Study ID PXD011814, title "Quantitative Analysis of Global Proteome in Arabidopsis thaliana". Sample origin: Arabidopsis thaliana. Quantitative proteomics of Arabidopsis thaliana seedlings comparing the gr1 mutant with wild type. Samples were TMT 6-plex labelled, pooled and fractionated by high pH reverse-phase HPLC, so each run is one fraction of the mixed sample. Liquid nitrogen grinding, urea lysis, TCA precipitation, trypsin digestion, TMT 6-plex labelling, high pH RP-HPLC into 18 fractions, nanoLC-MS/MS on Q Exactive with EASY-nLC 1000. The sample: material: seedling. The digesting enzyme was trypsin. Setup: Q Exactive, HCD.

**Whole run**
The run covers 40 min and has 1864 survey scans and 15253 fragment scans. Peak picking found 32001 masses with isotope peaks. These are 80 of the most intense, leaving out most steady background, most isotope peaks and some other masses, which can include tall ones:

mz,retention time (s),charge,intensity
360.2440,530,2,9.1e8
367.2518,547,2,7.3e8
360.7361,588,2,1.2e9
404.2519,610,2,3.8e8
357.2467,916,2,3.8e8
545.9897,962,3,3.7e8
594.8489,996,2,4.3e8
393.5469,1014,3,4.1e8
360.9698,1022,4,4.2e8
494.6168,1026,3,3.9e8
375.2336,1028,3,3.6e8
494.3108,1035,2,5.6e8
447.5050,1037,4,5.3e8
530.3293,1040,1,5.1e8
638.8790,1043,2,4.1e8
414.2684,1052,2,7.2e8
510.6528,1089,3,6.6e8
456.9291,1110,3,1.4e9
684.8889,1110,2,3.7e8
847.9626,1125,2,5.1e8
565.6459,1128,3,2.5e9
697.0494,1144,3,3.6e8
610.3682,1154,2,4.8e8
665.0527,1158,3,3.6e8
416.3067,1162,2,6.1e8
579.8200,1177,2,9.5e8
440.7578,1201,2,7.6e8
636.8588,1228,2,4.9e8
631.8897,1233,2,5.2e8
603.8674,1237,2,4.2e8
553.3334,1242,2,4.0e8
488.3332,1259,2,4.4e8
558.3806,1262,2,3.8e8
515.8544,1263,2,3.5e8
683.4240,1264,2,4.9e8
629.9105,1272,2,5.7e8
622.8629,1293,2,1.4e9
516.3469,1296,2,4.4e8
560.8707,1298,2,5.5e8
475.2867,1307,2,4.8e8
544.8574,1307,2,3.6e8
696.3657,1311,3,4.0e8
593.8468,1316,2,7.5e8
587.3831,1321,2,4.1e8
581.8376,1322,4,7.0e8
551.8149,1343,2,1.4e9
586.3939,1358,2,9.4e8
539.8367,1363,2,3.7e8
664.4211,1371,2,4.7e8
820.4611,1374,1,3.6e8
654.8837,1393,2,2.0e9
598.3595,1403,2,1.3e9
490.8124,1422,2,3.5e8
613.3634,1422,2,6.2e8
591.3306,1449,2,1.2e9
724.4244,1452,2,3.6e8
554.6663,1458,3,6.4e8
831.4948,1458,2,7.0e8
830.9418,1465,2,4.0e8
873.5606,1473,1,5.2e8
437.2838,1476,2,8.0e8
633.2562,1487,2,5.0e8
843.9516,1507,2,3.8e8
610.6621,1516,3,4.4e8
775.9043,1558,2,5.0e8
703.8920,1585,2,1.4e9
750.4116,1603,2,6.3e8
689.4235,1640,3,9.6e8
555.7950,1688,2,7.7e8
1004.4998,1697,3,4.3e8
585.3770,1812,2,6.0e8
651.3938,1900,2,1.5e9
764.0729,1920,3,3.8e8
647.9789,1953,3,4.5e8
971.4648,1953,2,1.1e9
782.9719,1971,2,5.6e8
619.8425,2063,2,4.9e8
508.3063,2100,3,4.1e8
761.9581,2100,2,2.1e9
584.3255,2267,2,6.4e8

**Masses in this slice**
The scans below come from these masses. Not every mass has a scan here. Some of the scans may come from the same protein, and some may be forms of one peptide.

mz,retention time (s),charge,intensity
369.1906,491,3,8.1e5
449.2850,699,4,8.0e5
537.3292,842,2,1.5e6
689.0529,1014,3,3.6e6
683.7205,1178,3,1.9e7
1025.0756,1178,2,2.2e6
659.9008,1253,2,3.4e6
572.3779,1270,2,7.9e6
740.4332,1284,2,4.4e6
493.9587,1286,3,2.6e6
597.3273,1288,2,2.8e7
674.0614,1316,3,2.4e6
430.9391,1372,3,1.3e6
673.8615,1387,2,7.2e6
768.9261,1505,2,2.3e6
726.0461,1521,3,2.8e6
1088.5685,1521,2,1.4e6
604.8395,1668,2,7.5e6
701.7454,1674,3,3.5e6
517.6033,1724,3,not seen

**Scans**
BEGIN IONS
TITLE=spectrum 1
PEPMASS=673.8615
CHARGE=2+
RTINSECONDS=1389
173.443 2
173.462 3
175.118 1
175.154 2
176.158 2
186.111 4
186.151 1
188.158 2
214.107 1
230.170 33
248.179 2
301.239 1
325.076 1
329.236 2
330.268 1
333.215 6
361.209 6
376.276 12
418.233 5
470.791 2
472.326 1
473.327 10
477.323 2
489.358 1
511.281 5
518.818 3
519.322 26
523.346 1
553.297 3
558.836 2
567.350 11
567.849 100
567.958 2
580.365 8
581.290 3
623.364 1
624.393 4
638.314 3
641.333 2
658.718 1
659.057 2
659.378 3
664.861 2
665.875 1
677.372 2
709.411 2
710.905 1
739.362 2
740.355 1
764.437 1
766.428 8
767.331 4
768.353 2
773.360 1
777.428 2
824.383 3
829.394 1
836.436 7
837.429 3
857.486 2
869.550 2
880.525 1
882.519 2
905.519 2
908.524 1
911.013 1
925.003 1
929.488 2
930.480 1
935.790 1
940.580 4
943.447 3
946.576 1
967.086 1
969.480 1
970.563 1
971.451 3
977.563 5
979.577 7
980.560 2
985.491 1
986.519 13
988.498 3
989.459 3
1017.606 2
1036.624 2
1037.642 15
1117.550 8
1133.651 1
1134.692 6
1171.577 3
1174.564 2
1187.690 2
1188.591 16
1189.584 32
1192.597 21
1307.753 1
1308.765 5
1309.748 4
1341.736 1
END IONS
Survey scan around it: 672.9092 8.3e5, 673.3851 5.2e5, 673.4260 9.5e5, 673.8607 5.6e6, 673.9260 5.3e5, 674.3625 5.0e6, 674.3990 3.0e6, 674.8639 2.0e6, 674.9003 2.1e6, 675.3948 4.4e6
Suggested sequence: [+229.1629]-MGYGEGFK[+229.1629], 99%
Ion assignments: 230.170 = cleaved tag | 986.519 = y7 | 376.276 = y1 | 766.428 = y5 | 580.365 = y3 | 361.209 = b1 | 333.215 = a1 | 418.233 = b2 | 581.290 = b3 | 638.314 = b4 | 553.297 = a3 | 971.451 = b7 | 824.383 = b6 | 709.411 = y4 | 929.488 = y6 | 664.861 = parent-H2O^2 | 523.346 = y2 | 969.480 = y7-NH3

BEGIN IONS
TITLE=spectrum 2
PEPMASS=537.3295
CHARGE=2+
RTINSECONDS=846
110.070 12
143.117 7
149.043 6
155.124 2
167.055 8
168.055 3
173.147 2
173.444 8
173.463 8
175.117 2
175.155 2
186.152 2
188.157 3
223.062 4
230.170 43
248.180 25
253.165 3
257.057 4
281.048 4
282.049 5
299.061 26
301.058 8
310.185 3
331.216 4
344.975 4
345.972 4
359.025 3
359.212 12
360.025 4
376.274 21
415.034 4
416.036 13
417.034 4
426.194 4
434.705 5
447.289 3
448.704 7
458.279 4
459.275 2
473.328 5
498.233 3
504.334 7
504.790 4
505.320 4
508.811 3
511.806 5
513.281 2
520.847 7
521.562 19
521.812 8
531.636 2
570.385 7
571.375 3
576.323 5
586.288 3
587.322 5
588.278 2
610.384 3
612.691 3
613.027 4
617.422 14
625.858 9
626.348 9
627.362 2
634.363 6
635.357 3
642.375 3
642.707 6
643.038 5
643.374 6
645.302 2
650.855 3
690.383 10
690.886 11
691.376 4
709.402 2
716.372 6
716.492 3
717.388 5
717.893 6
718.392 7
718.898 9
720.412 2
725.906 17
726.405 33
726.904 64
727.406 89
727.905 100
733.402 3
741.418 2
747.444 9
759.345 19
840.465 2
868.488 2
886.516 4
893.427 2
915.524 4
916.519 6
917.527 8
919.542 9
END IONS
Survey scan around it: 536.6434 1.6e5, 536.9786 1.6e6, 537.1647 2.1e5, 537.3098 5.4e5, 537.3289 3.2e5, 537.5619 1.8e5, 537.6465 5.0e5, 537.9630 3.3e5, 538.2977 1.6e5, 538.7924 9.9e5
Suggested sequence: unknown

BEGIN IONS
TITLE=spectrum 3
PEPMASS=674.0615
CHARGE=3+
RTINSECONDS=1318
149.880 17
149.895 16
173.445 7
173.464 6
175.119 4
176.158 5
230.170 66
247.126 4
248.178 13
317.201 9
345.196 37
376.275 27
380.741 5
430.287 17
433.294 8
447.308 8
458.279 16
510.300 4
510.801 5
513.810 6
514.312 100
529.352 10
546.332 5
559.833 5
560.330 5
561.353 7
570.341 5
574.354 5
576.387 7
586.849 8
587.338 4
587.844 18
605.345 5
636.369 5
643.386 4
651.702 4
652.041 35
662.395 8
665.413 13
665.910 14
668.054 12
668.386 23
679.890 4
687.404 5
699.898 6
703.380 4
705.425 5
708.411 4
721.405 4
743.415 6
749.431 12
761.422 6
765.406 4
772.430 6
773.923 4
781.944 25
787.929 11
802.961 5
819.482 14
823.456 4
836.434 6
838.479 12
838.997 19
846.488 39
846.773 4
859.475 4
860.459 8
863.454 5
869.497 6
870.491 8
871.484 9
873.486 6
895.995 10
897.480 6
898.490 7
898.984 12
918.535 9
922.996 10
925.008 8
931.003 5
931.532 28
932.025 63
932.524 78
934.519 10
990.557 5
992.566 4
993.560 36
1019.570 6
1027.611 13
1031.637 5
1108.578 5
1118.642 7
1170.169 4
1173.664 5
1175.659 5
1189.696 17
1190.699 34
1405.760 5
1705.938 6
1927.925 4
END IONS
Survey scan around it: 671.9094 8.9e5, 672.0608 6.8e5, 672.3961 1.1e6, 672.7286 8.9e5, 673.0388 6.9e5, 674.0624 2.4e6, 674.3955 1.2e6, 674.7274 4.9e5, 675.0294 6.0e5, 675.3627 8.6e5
Suggested sequence: [+229.1629]-DLPK[+229.1629]DFPSTNAK[+229.1629], 99%
Ion assignments: 514.312 = b5^2 | 230.170 = cleaved tag | 846.488 = y6 | 345.196 = b1 | 993.560 = y7 | 376.275 = y1 | 781.944 = y10^2 | 668.386 = parent-NH3^3 | 587.844 = b6^2 | 430.287 = a2 | 458.279 = b2 | 1027.611 = b5 | 668.054 = parent-H2O^3 | 838.479 = y11^2 | 749.431 = y5 | 317.201 = a1 | 447.308 = y2 | 662.395 = y4 | 561.353 = y3 | 1108.578 = y8 | 636.369 = b7^2 | 570.341 = int(PK[+229.1629]D) | 679.890 = b8^2 | 721.405 = b9-H2O^2

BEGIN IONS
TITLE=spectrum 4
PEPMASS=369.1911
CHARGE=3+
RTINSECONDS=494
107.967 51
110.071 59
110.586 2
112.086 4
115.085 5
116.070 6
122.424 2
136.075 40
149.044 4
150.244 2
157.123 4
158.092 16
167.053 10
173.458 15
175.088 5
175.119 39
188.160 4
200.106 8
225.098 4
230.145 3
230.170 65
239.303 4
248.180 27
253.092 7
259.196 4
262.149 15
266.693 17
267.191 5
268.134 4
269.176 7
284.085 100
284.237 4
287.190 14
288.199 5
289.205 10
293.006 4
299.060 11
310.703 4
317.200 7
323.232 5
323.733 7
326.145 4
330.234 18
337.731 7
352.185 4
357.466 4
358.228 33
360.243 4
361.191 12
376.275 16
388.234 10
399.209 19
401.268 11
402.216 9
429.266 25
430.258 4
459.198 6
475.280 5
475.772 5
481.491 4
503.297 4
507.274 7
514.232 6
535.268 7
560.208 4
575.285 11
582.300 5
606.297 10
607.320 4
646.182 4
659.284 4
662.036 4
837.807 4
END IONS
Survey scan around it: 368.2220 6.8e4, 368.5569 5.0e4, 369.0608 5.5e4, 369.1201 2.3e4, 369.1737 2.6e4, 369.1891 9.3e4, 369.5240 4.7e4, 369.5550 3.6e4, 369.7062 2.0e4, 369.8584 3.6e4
Suggested sequence: [+229.1629]-GAAYDHSR, 99%
Ion assignments: 230.170 = cleaved tag | 110.071 = immonium H | 136.075 = immonium Y | 175.119 = y1 | 358.228 = b2 | 429.266 = b3 | 399.209 = y3 | 330.234 = a2 | 158.092 = y1-NH3 | 262.149 = y2 | 287.190 = b1 | 401.268 = a3 | 200.106 = y3^2 | 514.232 = y4 | 259.196 = a1 | 659.284 = y5-H2O | 112.086 = immonium R-NH3

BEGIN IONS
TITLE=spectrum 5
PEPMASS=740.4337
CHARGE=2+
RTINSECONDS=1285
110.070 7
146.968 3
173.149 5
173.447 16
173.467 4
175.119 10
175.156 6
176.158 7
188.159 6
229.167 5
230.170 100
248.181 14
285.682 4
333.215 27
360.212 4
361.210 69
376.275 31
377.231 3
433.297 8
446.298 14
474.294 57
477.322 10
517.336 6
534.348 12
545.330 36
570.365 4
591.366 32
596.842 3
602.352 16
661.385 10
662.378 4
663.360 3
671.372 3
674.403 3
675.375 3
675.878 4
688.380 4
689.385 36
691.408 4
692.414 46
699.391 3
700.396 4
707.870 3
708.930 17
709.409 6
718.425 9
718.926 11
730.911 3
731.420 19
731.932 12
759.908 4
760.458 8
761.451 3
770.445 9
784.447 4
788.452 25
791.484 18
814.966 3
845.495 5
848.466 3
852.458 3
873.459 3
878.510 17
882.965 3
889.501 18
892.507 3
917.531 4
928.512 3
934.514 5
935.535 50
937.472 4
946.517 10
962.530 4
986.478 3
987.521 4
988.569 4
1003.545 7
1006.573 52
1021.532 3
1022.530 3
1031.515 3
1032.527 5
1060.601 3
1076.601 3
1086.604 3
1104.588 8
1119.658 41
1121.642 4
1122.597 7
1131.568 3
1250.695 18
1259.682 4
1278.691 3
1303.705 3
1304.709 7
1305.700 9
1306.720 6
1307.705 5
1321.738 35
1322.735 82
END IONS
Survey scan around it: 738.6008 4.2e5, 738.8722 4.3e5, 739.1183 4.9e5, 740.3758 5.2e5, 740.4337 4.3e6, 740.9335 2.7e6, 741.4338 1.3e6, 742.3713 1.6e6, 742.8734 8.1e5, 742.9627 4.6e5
Suggested sequence: [+229.1629]-MLAGSVTGGTK[+229.1629], 99%
Ion assignments: 230.170 = cleaved tag | 361.210 = b1 | 474.294 = b2 | 1006.573 = y9 | 935.535 = y8 | 692.414 = y5 | 1119.658 = y10 | 545.330 = b3 | 689.385 = b5 | 591.366 = y4 | 376.275 = y1 | 333.215 = a1 | 788.452 = b6 | 731.420 = parent-H2O^2 | 791.484 = y6 | 889.501 = b7 | 878.510 = y7 | 602.352 = b4 | 446.298 = a2 | 534.348 = y3 | 661.385 = a5 | 477.322 = y2 | 946.517 = b8 | 770.445 = b6-H2O | 1104.588 = b10 | 760.458 = a6 | 1003.545 = b9 | 517.336 = a3 | 917.531 = y8-H2O | 988.569 = y9-H2O | 1076.601 = a10 | 671.372 = b5-H2O | 674.403 = y5-H2O | 928.512 = b8-H2O

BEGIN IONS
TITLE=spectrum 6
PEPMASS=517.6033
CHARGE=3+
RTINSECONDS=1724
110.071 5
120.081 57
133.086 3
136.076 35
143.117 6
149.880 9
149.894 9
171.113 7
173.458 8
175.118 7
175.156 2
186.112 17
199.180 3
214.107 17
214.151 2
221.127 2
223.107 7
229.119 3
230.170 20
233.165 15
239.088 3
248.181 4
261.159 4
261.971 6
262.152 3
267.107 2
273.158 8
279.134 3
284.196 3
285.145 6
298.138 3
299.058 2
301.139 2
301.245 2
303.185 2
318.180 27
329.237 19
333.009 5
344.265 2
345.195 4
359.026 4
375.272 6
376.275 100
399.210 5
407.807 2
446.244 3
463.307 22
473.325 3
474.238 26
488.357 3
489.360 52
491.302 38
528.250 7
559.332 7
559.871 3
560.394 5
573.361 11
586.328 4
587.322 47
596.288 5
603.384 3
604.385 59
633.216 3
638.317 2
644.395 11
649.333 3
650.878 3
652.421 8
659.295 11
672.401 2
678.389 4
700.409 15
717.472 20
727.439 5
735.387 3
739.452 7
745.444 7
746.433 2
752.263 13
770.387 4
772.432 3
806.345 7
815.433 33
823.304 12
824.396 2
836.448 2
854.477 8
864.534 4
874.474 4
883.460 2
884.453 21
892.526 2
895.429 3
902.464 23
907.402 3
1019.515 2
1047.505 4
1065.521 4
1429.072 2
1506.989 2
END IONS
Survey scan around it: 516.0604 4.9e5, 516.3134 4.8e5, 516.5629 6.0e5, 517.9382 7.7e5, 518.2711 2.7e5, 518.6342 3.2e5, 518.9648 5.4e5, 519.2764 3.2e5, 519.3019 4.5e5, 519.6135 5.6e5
Suggested sequence: [+229.1629]-VPFATFMEHSR, 99%
Ion assignments: 120.081 = immonium F | 230.170 = cleaved tag | 329.237 = b1 | 659.295 = y5 | 644.395 = b4 | 573.361 = b3 | 528.250 = y4 | 175.118 = y1 | 745.444 = b5 | 399.210 = y3 | 110.071 = immonium H | 727.439 = b5-H2O | 907.402 = y7 | 262.152 = y2 | 301.245 = a1 | 892.526 = b6

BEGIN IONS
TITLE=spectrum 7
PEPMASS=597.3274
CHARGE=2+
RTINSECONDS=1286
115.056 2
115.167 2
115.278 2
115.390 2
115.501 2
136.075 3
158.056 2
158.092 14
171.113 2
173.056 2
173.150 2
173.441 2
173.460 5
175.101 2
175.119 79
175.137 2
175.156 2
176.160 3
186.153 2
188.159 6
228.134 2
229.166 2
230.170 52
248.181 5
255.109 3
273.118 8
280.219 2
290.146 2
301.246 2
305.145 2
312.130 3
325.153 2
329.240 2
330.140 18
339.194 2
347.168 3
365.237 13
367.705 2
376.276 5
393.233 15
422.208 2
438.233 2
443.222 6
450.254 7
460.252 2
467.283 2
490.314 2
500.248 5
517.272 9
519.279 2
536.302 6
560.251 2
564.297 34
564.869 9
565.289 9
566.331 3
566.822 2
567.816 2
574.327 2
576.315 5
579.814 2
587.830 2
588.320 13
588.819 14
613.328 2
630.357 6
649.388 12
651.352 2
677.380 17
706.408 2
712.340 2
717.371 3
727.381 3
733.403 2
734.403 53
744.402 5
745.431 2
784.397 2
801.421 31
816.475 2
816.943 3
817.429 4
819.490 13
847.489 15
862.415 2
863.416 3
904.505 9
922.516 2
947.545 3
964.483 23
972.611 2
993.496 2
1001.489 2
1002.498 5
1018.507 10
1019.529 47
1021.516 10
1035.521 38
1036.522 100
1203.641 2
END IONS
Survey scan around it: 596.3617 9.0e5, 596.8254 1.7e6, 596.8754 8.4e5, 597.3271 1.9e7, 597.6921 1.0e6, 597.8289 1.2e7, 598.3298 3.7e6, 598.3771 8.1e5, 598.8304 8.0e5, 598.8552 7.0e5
Suggested sequence: [+229.1629]-YGNLGLGDR, 99%
Ion assignments: 175.119 = y1 | 734.403 = b5 | 230.170 = cleaved tag | 1019.529 = b8 | 564.297 = b3 | 801.421 = y8 | 330.140 = y3-NH3 | 677.380 = b4 | 847.489 = b6 | 393.233 = b1 | 158.092 = y1-NH3 | 588.819 = parent-NH3^2 | 365.237 = a1 | 819.490 = a6 | 588.320 = parent-H2O^2 | 649.388 = a4 | 904.505 = b7 | 517.272 = y5 | 273.118 = y2-NH3 | 450.254 = b2 | 443.222 = y4-NH3 | 630.357 = y6 | 536.302 = a3 | 744.402 = y7 | 1002.498 = b8-NH3 | 500.248 = y5-NH3 | 717.371 = b5-NH3 | 136.075 = immonium Y | 727.381 = y7-NH3 | 347.168 = y3 | 173.056 = int(GD) | 171.113 = int(LG) | 706.408 = a5 | 784.397 = y8-NH3 | 460.252 = y4 | 290.146 = y2 | 228.134 = int(NL) | 613.328 = y6-NH3

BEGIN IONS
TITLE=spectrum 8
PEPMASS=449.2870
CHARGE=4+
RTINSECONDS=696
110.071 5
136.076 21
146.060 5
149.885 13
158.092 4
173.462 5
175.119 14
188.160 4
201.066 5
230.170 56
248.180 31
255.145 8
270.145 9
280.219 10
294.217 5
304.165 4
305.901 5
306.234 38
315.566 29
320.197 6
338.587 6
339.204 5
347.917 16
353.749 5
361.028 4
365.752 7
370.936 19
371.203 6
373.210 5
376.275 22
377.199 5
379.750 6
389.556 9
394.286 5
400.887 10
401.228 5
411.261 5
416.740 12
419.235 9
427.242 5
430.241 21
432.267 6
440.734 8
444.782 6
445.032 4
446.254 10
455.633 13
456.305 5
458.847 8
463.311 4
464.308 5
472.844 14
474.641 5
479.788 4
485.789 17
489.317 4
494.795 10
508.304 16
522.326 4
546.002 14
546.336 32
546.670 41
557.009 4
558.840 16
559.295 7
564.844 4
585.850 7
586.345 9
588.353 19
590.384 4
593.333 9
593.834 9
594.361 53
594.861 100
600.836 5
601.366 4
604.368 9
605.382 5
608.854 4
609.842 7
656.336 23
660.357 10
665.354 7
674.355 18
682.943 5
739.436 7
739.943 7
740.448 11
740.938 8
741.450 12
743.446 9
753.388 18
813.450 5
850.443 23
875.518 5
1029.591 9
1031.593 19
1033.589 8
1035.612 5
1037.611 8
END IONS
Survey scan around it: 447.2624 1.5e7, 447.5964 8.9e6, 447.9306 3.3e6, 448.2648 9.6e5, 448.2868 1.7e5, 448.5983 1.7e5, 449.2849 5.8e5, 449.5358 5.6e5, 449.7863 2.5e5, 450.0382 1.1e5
Suggested sequence: [+229.1629]-K[+229.1629]K[+229.1629]PPPETGPR, 98%
Ion assignments: 230.170 = cleaved tag | 315.566 = b2^3 | 656.336 = y6 | 850.443 = y8 | 430.241 = y4 | 753.388 = y7 | 347.917 = b3^3 | 472.844 = b2^2 | 175.119 = y1 | 455.633 = b6^3 | 255.145 = y2-NH3 | 444.782 = parent-H2O^4 | 682.943 = b6^2 | 377.199 = y7^2 | 294.217 = b1^2 | 489.317 = b7^3 | 158.092 = y1-NH3 | 445.032 = parent-NH3^4

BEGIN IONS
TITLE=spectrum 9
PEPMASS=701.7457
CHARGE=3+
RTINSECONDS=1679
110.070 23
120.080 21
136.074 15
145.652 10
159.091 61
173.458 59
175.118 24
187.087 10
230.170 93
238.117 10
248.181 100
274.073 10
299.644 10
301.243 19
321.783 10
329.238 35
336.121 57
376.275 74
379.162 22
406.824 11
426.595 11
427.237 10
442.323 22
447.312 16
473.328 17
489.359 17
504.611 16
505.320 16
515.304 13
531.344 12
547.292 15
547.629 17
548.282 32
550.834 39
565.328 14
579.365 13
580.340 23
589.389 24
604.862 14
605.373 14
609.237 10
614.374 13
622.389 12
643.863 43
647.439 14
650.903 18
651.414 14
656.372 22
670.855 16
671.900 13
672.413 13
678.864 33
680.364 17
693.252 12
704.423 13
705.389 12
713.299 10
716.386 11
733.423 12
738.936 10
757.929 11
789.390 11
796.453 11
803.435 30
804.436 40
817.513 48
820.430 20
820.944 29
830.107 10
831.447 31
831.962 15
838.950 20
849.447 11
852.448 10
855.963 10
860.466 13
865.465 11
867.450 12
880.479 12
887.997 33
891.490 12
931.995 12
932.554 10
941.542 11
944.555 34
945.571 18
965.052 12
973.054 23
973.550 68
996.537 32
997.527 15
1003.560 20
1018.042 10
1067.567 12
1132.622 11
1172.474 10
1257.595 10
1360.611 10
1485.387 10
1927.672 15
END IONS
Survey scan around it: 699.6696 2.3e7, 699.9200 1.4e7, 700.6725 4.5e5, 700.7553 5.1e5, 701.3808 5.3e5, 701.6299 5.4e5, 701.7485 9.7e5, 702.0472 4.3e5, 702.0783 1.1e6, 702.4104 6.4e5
Suggested sequence: [+229.1629]-VIFIDADRPSAALEK[+229.1629], 99%
Ion assignments: 230.170 = cleaved tag | 376.275 = y1 | 817.513 = b5 | 643.863 = y10^2 | 550.834 = y8^2 | 329.238 = b1 | 944.555 = y7 | 887.997 = y14^2 | 831.447 = y13^2 | 589.389 = b3 | 580.340 = b8^2 | 442.323 = b2 | 120.080 = immonium F | 1003.560 = b7 | 301.243 = a1 | 505.320 = y2 | 672.413 = y4-NH3 | 757.929 = y12^2 | 855.963 = b14-NH3^2

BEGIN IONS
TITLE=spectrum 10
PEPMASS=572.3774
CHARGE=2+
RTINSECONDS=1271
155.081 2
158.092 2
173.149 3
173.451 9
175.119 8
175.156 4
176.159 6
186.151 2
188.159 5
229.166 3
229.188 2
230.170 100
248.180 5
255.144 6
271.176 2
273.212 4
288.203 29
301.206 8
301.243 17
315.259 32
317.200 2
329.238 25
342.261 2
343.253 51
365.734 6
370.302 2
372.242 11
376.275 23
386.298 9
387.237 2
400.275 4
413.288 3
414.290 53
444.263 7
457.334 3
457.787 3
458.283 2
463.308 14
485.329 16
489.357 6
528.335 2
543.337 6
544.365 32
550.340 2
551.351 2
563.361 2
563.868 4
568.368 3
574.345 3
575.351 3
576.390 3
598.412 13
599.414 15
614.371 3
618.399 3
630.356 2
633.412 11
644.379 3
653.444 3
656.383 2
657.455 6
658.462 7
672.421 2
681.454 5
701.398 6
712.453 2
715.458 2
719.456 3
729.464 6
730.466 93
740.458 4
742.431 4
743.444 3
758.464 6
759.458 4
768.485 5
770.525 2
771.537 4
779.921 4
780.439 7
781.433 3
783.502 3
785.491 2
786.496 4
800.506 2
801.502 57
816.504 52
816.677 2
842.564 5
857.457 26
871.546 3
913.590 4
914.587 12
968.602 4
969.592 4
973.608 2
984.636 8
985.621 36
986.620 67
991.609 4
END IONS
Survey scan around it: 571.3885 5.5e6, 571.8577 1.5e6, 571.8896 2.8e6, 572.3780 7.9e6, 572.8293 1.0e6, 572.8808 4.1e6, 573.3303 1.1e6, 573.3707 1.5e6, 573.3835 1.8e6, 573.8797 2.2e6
Suggested sequence: [+229.1629]-IAPGLSK[+229.1629], 99%
Ion assignments: 230.170 = cleaved tag | 730.466 = y5 | 801.502 = y6 | 414.290 = b2 | 343.253 = b1 | 315.259 = a1 | 376.275 = y1 | 463.308 = y2 | 633.412 = y4 | 386.298 = a2 | 365.734 = y5^2 | 768.485 = b6 | 681.454 = b5 | 563.868 = parent-NH3^2 | 576.390 = y3 | 568.368 = b4 | 712.453 = y5-H2O

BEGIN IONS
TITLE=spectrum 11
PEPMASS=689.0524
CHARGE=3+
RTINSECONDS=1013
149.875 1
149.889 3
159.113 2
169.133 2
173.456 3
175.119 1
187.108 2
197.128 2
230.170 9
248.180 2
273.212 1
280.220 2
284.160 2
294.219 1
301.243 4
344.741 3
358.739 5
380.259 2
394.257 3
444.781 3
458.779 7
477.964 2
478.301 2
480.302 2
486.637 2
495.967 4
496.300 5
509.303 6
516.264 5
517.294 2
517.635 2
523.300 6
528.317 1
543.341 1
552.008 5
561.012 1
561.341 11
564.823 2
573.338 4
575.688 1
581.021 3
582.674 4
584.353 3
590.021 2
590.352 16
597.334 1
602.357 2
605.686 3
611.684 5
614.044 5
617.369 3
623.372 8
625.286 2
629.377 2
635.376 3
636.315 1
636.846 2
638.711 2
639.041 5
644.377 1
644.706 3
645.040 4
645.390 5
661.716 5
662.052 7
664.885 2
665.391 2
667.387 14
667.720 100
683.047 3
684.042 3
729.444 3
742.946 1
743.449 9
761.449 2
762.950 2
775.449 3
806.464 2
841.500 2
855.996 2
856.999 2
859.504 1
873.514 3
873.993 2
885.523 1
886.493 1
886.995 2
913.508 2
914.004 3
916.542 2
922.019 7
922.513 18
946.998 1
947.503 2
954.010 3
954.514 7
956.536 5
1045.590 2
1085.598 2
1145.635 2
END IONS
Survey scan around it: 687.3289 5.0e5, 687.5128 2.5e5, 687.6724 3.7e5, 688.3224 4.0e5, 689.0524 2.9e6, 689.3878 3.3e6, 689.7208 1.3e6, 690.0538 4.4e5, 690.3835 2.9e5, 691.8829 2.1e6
Suggested sequence: [+229.1629]-K[+229.1629]EAEEM[+15.9949]K[+229.1629]PVSVD, 90%
Ion assignments: 667.720 = parent-CH4SO^3 | 230.170 = cleaved tag | 458.779 = b4^2 | 523.300 = b5^2 | 516.264 = y5 | 358.739 = b2^2 | 683.047 = parent-H2O^3 | 873.514 = y6 | 394.257 = b3^2 | 775.449 = b7^2 | 1045.590 = b5 | 916.542 = b4 | 1085.598 = y8-CH4SO | 294.219 = b1^2

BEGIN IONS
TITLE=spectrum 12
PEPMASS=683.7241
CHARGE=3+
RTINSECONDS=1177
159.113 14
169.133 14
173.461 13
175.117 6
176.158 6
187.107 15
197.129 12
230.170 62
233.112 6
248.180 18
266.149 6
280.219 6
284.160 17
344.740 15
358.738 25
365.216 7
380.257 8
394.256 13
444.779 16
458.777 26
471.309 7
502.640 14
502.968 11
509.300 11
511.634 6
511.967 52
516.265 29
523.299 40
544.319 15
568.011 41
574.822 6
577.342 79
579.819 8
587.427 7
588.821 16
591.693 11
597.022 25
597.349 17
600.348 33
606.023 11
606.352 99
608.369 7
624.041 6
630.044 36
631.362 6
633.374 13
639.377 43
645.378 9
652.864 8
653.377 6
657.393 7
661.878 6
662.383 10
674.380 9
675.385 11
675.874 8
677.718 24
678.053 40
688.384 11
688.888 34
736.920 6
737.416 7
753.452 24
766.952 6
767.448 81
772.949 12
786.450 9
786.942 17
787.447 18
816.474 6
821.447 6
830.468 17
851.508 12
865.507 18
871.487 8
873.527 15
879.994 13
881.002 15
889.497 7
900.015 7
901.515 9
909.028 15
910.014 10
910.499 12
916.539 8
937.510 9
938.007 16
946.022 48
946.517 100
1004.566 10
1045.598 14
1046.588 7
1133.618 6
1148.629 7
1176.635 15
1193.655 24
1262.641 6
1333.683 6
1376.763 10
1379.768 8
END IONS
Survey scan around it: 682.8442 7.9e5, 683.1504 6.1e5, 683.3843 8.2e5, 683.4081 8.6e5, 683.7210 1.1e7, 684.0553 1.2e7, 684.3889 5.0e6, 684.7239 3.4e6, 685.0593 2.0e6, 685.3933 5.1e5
Relative to scan 11, the neutral mass is about 15.98 Da lighter. Recurring here: scan 11's b2^2, b3^2, b4, b4^2, b5, b5^2, y5 and y6. Moved by the same mass, divided by the ion's charge: scan 11's b7^2 to 767.448.
Suggested sequence: [+229.1629]-K[+229.1629]EAEEMK[+229.1629]PVSVD, 99%
Ion assignments: 767.448 = b7^2 | 230.170 = cleaved tag | 678.053 = parent-NH3^3 | 523.299 = b5^2 | 516.265 = y5 | 458.777 = b4^2 | 358.738 = b2^2 | 677.718 = parent-H2O^3 | 865.507 = b9^2 | 284.160 = int(PVS) | 588.821 = b6^2 | 909.028 = b10^2 | 873.527 = y6 | 1176.635 = b6 | 1045.598 = b5 | 394.256 = b3^2 | 1004.566 = y7 | 579.819 = b6-H2O^2 | 916.539 = b4 | 900.015 = b10-H2O^2 | 587.427 = b1 | 1148.629 = a6 | 266.149 = int(PVS-H2O) | 1133.618 = y8 | 233.112 = y2 | 1262.641 = y9 | 1333.683 = y10

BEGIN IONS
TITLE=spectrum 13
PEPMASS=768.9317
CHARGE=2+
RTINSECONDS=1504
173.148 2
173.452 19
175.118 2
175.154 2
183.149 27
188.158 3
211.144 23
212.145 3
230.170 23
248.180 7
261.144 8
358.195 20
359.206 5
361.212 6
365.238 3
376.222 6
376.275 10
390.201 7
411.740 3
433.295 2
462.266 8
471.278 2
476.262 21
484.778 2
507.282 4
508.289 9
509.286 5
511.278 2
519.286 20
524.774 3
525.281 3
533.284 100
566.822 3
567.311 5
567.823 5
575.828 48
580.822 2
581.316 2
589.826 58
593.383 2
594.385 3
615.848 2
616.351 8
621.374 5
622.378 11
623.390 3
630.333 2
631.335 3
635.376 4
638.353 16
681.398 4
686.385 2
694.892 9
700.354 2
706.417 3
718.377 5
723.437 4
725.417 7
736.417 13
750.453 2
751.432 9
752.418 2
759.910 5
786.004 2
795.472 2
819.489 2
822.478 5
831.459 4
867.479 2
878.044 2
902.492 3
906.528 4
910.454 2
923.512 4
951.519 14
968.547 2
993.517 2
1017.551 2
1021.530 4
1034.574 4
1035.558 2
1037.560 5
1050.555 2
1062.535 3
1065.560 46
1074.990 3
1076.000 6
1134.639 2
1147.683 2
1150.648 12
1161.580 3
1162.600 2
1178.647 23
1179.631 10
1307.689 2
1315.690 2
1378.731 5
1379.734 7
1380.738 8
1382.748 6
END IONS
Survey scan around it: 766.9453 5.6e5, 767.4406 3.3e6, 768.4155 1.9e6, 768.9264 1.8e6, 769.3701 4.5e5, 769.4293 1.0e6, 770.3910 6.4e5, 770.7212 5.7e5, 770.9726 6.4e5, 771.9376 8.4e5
Suggested sequence: [+229.1629]-C[+57.0215]LQSLAC[+57.0215]VK[+229.1629], 90%
Ion assignments: 230.170 = cleaved tag | 376.275 = y1 | 390.201 = b1 | 718.377 = b4 | 509.286 = y7-NH3^2 | 635.376 = y3 | 831.459 = b5 | 906.528 = y6 | 1034.574 = y7 | 1062.535 = b7 | 706.417 = y4 | 631.335 = b3 | 902.492 = b6 | 1161.580 = b8 | 1017.551 = y7-NH3 | 1147.683 = y8 | 700.354 = b4-H2O | 819.489 = y5

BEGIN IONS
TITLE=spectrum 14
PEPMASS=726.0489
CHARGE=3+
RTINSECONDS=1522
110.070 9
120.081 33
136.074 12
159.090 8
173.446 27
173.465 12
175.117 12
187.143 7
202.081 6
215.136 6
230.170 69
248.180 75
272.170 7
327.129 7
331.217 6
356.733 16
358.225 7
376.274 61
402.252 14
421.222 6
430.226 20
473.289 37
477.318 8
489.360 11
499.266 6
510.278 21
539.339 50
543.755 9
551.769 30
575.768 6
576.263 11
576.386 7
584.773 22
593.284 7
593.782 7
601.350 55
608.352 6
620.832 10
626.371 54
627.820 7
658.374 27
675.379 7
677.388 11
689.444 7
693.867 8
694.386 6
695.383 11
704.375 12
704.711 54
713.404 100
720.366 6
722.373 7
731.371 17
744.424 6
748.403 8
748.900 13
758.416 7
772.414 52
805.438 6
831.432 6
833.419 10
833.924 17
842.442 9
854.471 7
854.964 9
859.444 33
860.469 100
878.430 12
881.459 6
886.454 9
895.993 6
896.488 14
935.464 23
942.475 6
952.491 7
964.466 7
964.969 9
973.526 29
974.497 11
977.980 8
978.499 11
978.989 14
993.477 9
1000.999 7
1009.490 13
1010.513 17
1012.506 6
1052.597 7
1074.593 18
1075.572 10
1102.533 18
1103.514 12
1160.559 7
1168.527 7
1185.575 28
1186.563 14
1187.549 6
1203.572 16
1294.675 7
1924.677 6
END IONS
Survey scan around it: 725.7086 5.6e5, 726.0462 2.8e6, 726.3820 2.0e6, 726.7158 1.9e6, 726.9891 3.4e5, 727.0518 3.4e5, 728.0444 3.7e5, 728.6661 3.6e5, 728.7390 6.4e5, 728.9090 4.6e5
Suggested sequence: [+229.1629]-TAAQGNSNETLFSSYK[+229.1629], 99%
Ion assignments: 713.404 = y4 | 860.469 = y5 | 230.170 = cleaved tag | 376.274 = y1 | 601.350 = b4 | 626.371 = y3 | 772.414 = b6 | 539.339 = y2 | 473.289 = b3 | 120.081 = immonium F | 859.444 = b7 | 1185.575 = b10-H2O | 658.374 = b5 | 1074.593 = y7 | 1102.533 = b9 | 1203.572 = b10 | 1186.563 = b10-NH3 | 402.252 = b2 | 136.074 = immonium Y | 695.383 = y4-H2O | 693.867 = y10-H2O^2 | 187.143 = int(TL-CO) | 331.217 = b1 | 202.081 = int(NS) | 608.352 = y3-H2O | 720.366 = parent-NH3^3 | 215.136 = int(TL)

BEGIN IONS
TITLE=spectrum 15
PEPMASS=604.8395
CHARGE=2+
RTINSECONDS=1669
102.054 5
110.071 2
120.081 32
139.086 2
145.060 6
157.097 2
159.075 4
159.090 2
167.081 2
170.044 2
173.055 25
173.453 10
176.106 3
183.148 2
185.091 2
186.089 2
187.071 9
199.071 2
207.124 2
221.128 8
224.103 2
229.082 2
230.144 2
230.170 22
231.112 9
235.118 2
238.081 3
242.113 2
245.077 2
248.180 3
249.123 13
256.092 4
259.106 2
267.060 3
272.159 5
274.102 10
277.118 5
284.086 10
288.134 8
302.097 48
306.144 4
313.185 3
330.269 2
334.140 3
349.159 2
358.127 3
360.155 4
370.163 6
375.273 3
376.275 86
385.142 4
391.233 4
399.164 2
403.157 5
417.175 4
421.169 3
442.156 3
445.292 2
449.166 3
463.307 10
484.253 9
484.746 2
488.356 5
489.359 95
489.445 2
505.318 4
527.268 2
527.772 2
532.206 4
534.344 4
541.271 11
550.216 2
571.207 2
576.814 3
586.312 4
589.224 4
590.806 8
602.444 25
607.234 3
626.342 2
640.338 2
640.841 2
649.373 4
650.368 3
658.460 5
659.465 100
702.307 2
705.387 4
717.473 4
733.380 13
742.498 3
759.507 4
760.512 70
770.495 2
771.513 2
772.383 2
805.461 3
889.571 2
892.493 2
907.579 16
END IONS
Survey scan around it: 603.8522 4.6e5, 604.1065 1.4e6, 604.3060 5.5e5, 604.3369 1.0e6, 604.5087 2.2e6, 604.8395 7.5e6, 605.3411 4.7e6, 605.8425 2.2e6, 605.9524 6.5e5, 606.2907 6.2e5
Suggested sequence: no confident match
A peptide near this m/z would explain some peaks: [+229.1629]-NNAGFPHNVVFDEDEIPSGVDASK[+229.1629], charge 5, m/z 604.11; its peaks: 376.275 = y1 | 463.307 = y2 | 534.344 = y3 | 586.312 = b4 | 649.373 = y4 | 733.380 = b5 | 805.461 = y6 | 892.493 = y7

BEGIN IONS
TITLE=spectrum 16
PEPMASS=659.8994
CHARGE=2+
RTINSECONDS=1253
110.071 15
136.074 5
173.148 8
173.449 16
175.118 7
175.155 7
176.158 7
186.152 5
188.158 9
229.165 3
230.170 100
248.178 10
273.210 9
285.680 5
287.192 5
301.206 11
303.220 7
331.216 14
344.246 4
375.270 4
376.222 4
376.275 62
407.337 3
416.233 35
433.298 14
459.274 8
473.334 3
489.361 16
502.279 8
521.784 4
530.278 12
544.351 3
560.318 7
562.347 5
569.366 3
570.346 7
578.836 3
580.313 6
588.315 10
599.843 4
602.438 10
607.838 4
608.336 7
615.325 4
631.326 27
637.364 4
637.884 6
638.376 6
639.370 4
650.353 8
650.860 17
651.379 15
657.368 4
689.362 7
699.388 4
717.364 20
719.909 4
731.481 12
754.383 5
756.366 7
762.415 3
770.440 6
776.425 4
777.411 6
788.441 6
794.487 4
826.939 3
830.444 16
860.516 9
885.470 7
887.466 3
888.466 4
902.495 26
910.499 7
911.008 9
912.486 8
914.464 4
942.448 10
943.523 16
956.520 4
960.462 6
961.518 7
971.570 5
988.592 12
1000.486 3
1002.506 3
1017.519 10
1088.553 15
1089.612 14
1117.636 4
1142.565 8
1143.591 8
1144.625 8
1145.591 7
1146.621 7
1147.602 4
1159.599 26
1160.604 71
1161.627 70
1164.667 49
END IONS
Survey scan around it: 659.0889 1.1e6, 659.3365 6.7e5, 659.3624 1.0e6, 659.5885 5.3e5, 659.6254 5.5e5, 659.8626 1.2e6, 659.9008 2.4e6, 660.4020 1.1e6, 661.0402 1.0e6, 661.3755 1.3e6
Suggested sequence: [+229.1629]-TQEELLK[+229.1629], 99%
Ion assignments: 230.170 = cleaved tag | 376.275 = y1 | 717.364 = b4 | 830.444 = b5 | 943.523 = b6 | 489.361 = y2 | 651.379 = parent-NH3^2 | 331.216 = b1 | 988.592 = y6 | 731.481 = y4 | 602.438 = y3 | 588.315 = b3 | 860.516 = y5 | 459.274 = b2 | 560.318 = a3 | 689.362 = a4 | 303.220 = a1 | 971.570 = y6-NH3

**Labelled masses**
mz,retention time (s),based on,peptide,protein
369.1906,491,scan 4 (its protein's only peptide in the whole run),[+229.1629]-GAAYDHSR,Glycine-rich protein (Q9SV88) (rests on one peptide)
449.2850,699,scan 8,[+229.1629]-K[+229.1629]K[+229.1629]PPPETGPR,PVA41
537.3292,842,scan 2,unlabelled,-
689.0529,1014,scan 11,[+229.1629]-K[+229.1629]EAEEM[+15.9949]K[+229.1629]PVSVD,CYSC1
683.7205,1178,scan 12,[+229.1629]-K[+229.1629]EAEEMK[+229.1629]PVSVD,CYSC1
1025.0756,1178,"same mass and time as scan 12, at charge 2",[+229.1629]-K[+229.1629]EAEEMK[+229.1629]PVSVD,CYSC1
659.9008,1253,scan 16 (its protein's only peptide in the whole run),[+229.1629]-TQEELLK[+229.1629],VPS20.1 (or a close relative) (rests on one peptide)
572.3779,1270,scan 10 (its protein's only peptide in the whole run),[+229.1629]-IAPGLSK[+229.1629],FXG1 (rests on one peptide)
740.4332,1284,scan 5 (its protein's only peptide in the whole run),[+229.1629]-MLAGSVTGGTK[+229.1629],CAD1 (rests on one peptide)
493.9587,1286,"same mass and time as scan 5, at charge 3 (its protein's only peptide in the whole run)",[+229.1629]-MLAGSVTGGTK[+229.1629],CAD1 (rests on one peptide)
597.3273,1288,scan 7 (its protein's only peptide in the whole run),[+229.1629]-YGNLGLGDR,UVR8 (rests on one peptide)
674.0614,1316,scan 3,[+229.1629]-DLPK[+229.1629]DFPSTNAK[+229.1629],CYSC1
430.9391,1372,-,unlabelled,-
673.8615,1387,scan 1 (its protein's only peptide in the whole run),[+229.1629]-MGYGEGFK[+229.1629],SAR1B (or a close relative) (rests on one peptide)
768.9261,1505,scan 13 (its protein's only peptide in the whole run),[+229.1629]-C[+57.0215]LQSLAC[+57.0215]VK[+229.1629],CUL3A (rests on one peptide)
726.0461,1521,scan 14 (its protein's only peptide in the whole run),[+229.1629]-TAAQGNSNETLFSSYK[+229.1629],OPR3 (rests on one peptide)
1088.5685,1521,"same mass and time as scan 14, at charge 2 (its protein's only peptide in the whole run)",[+229.1629]-TAAQGNSNETLFSSYK[+229.1629],OPR3 (rests on one peptide)
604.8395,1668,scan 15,unlabelled,-
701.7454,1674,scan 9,[+229.1629]-VIFIDADRPSAALEK[+229.1629],PVA41
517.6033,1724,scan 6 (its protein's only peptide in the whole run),[+229.1629]-VPFATFMEHSR,CUT1 (rests on one peptide)

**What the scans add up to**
- Scans 3, 11 and 12: 2 peptides of Bifunctional L-3-cyanoalanine synthase/cysteine synthase C1, mitochondrial (CYSC1, Q9S757). These scans cover residues 39-50 and 357-368 of its 368 residues.
- Scans 8 and 9: 2 peptides of Vesicle-associated protein 4-1 (PVA41, Q1ECE0). These scans cover residues 196-210 and 226-235 of its 266 residues.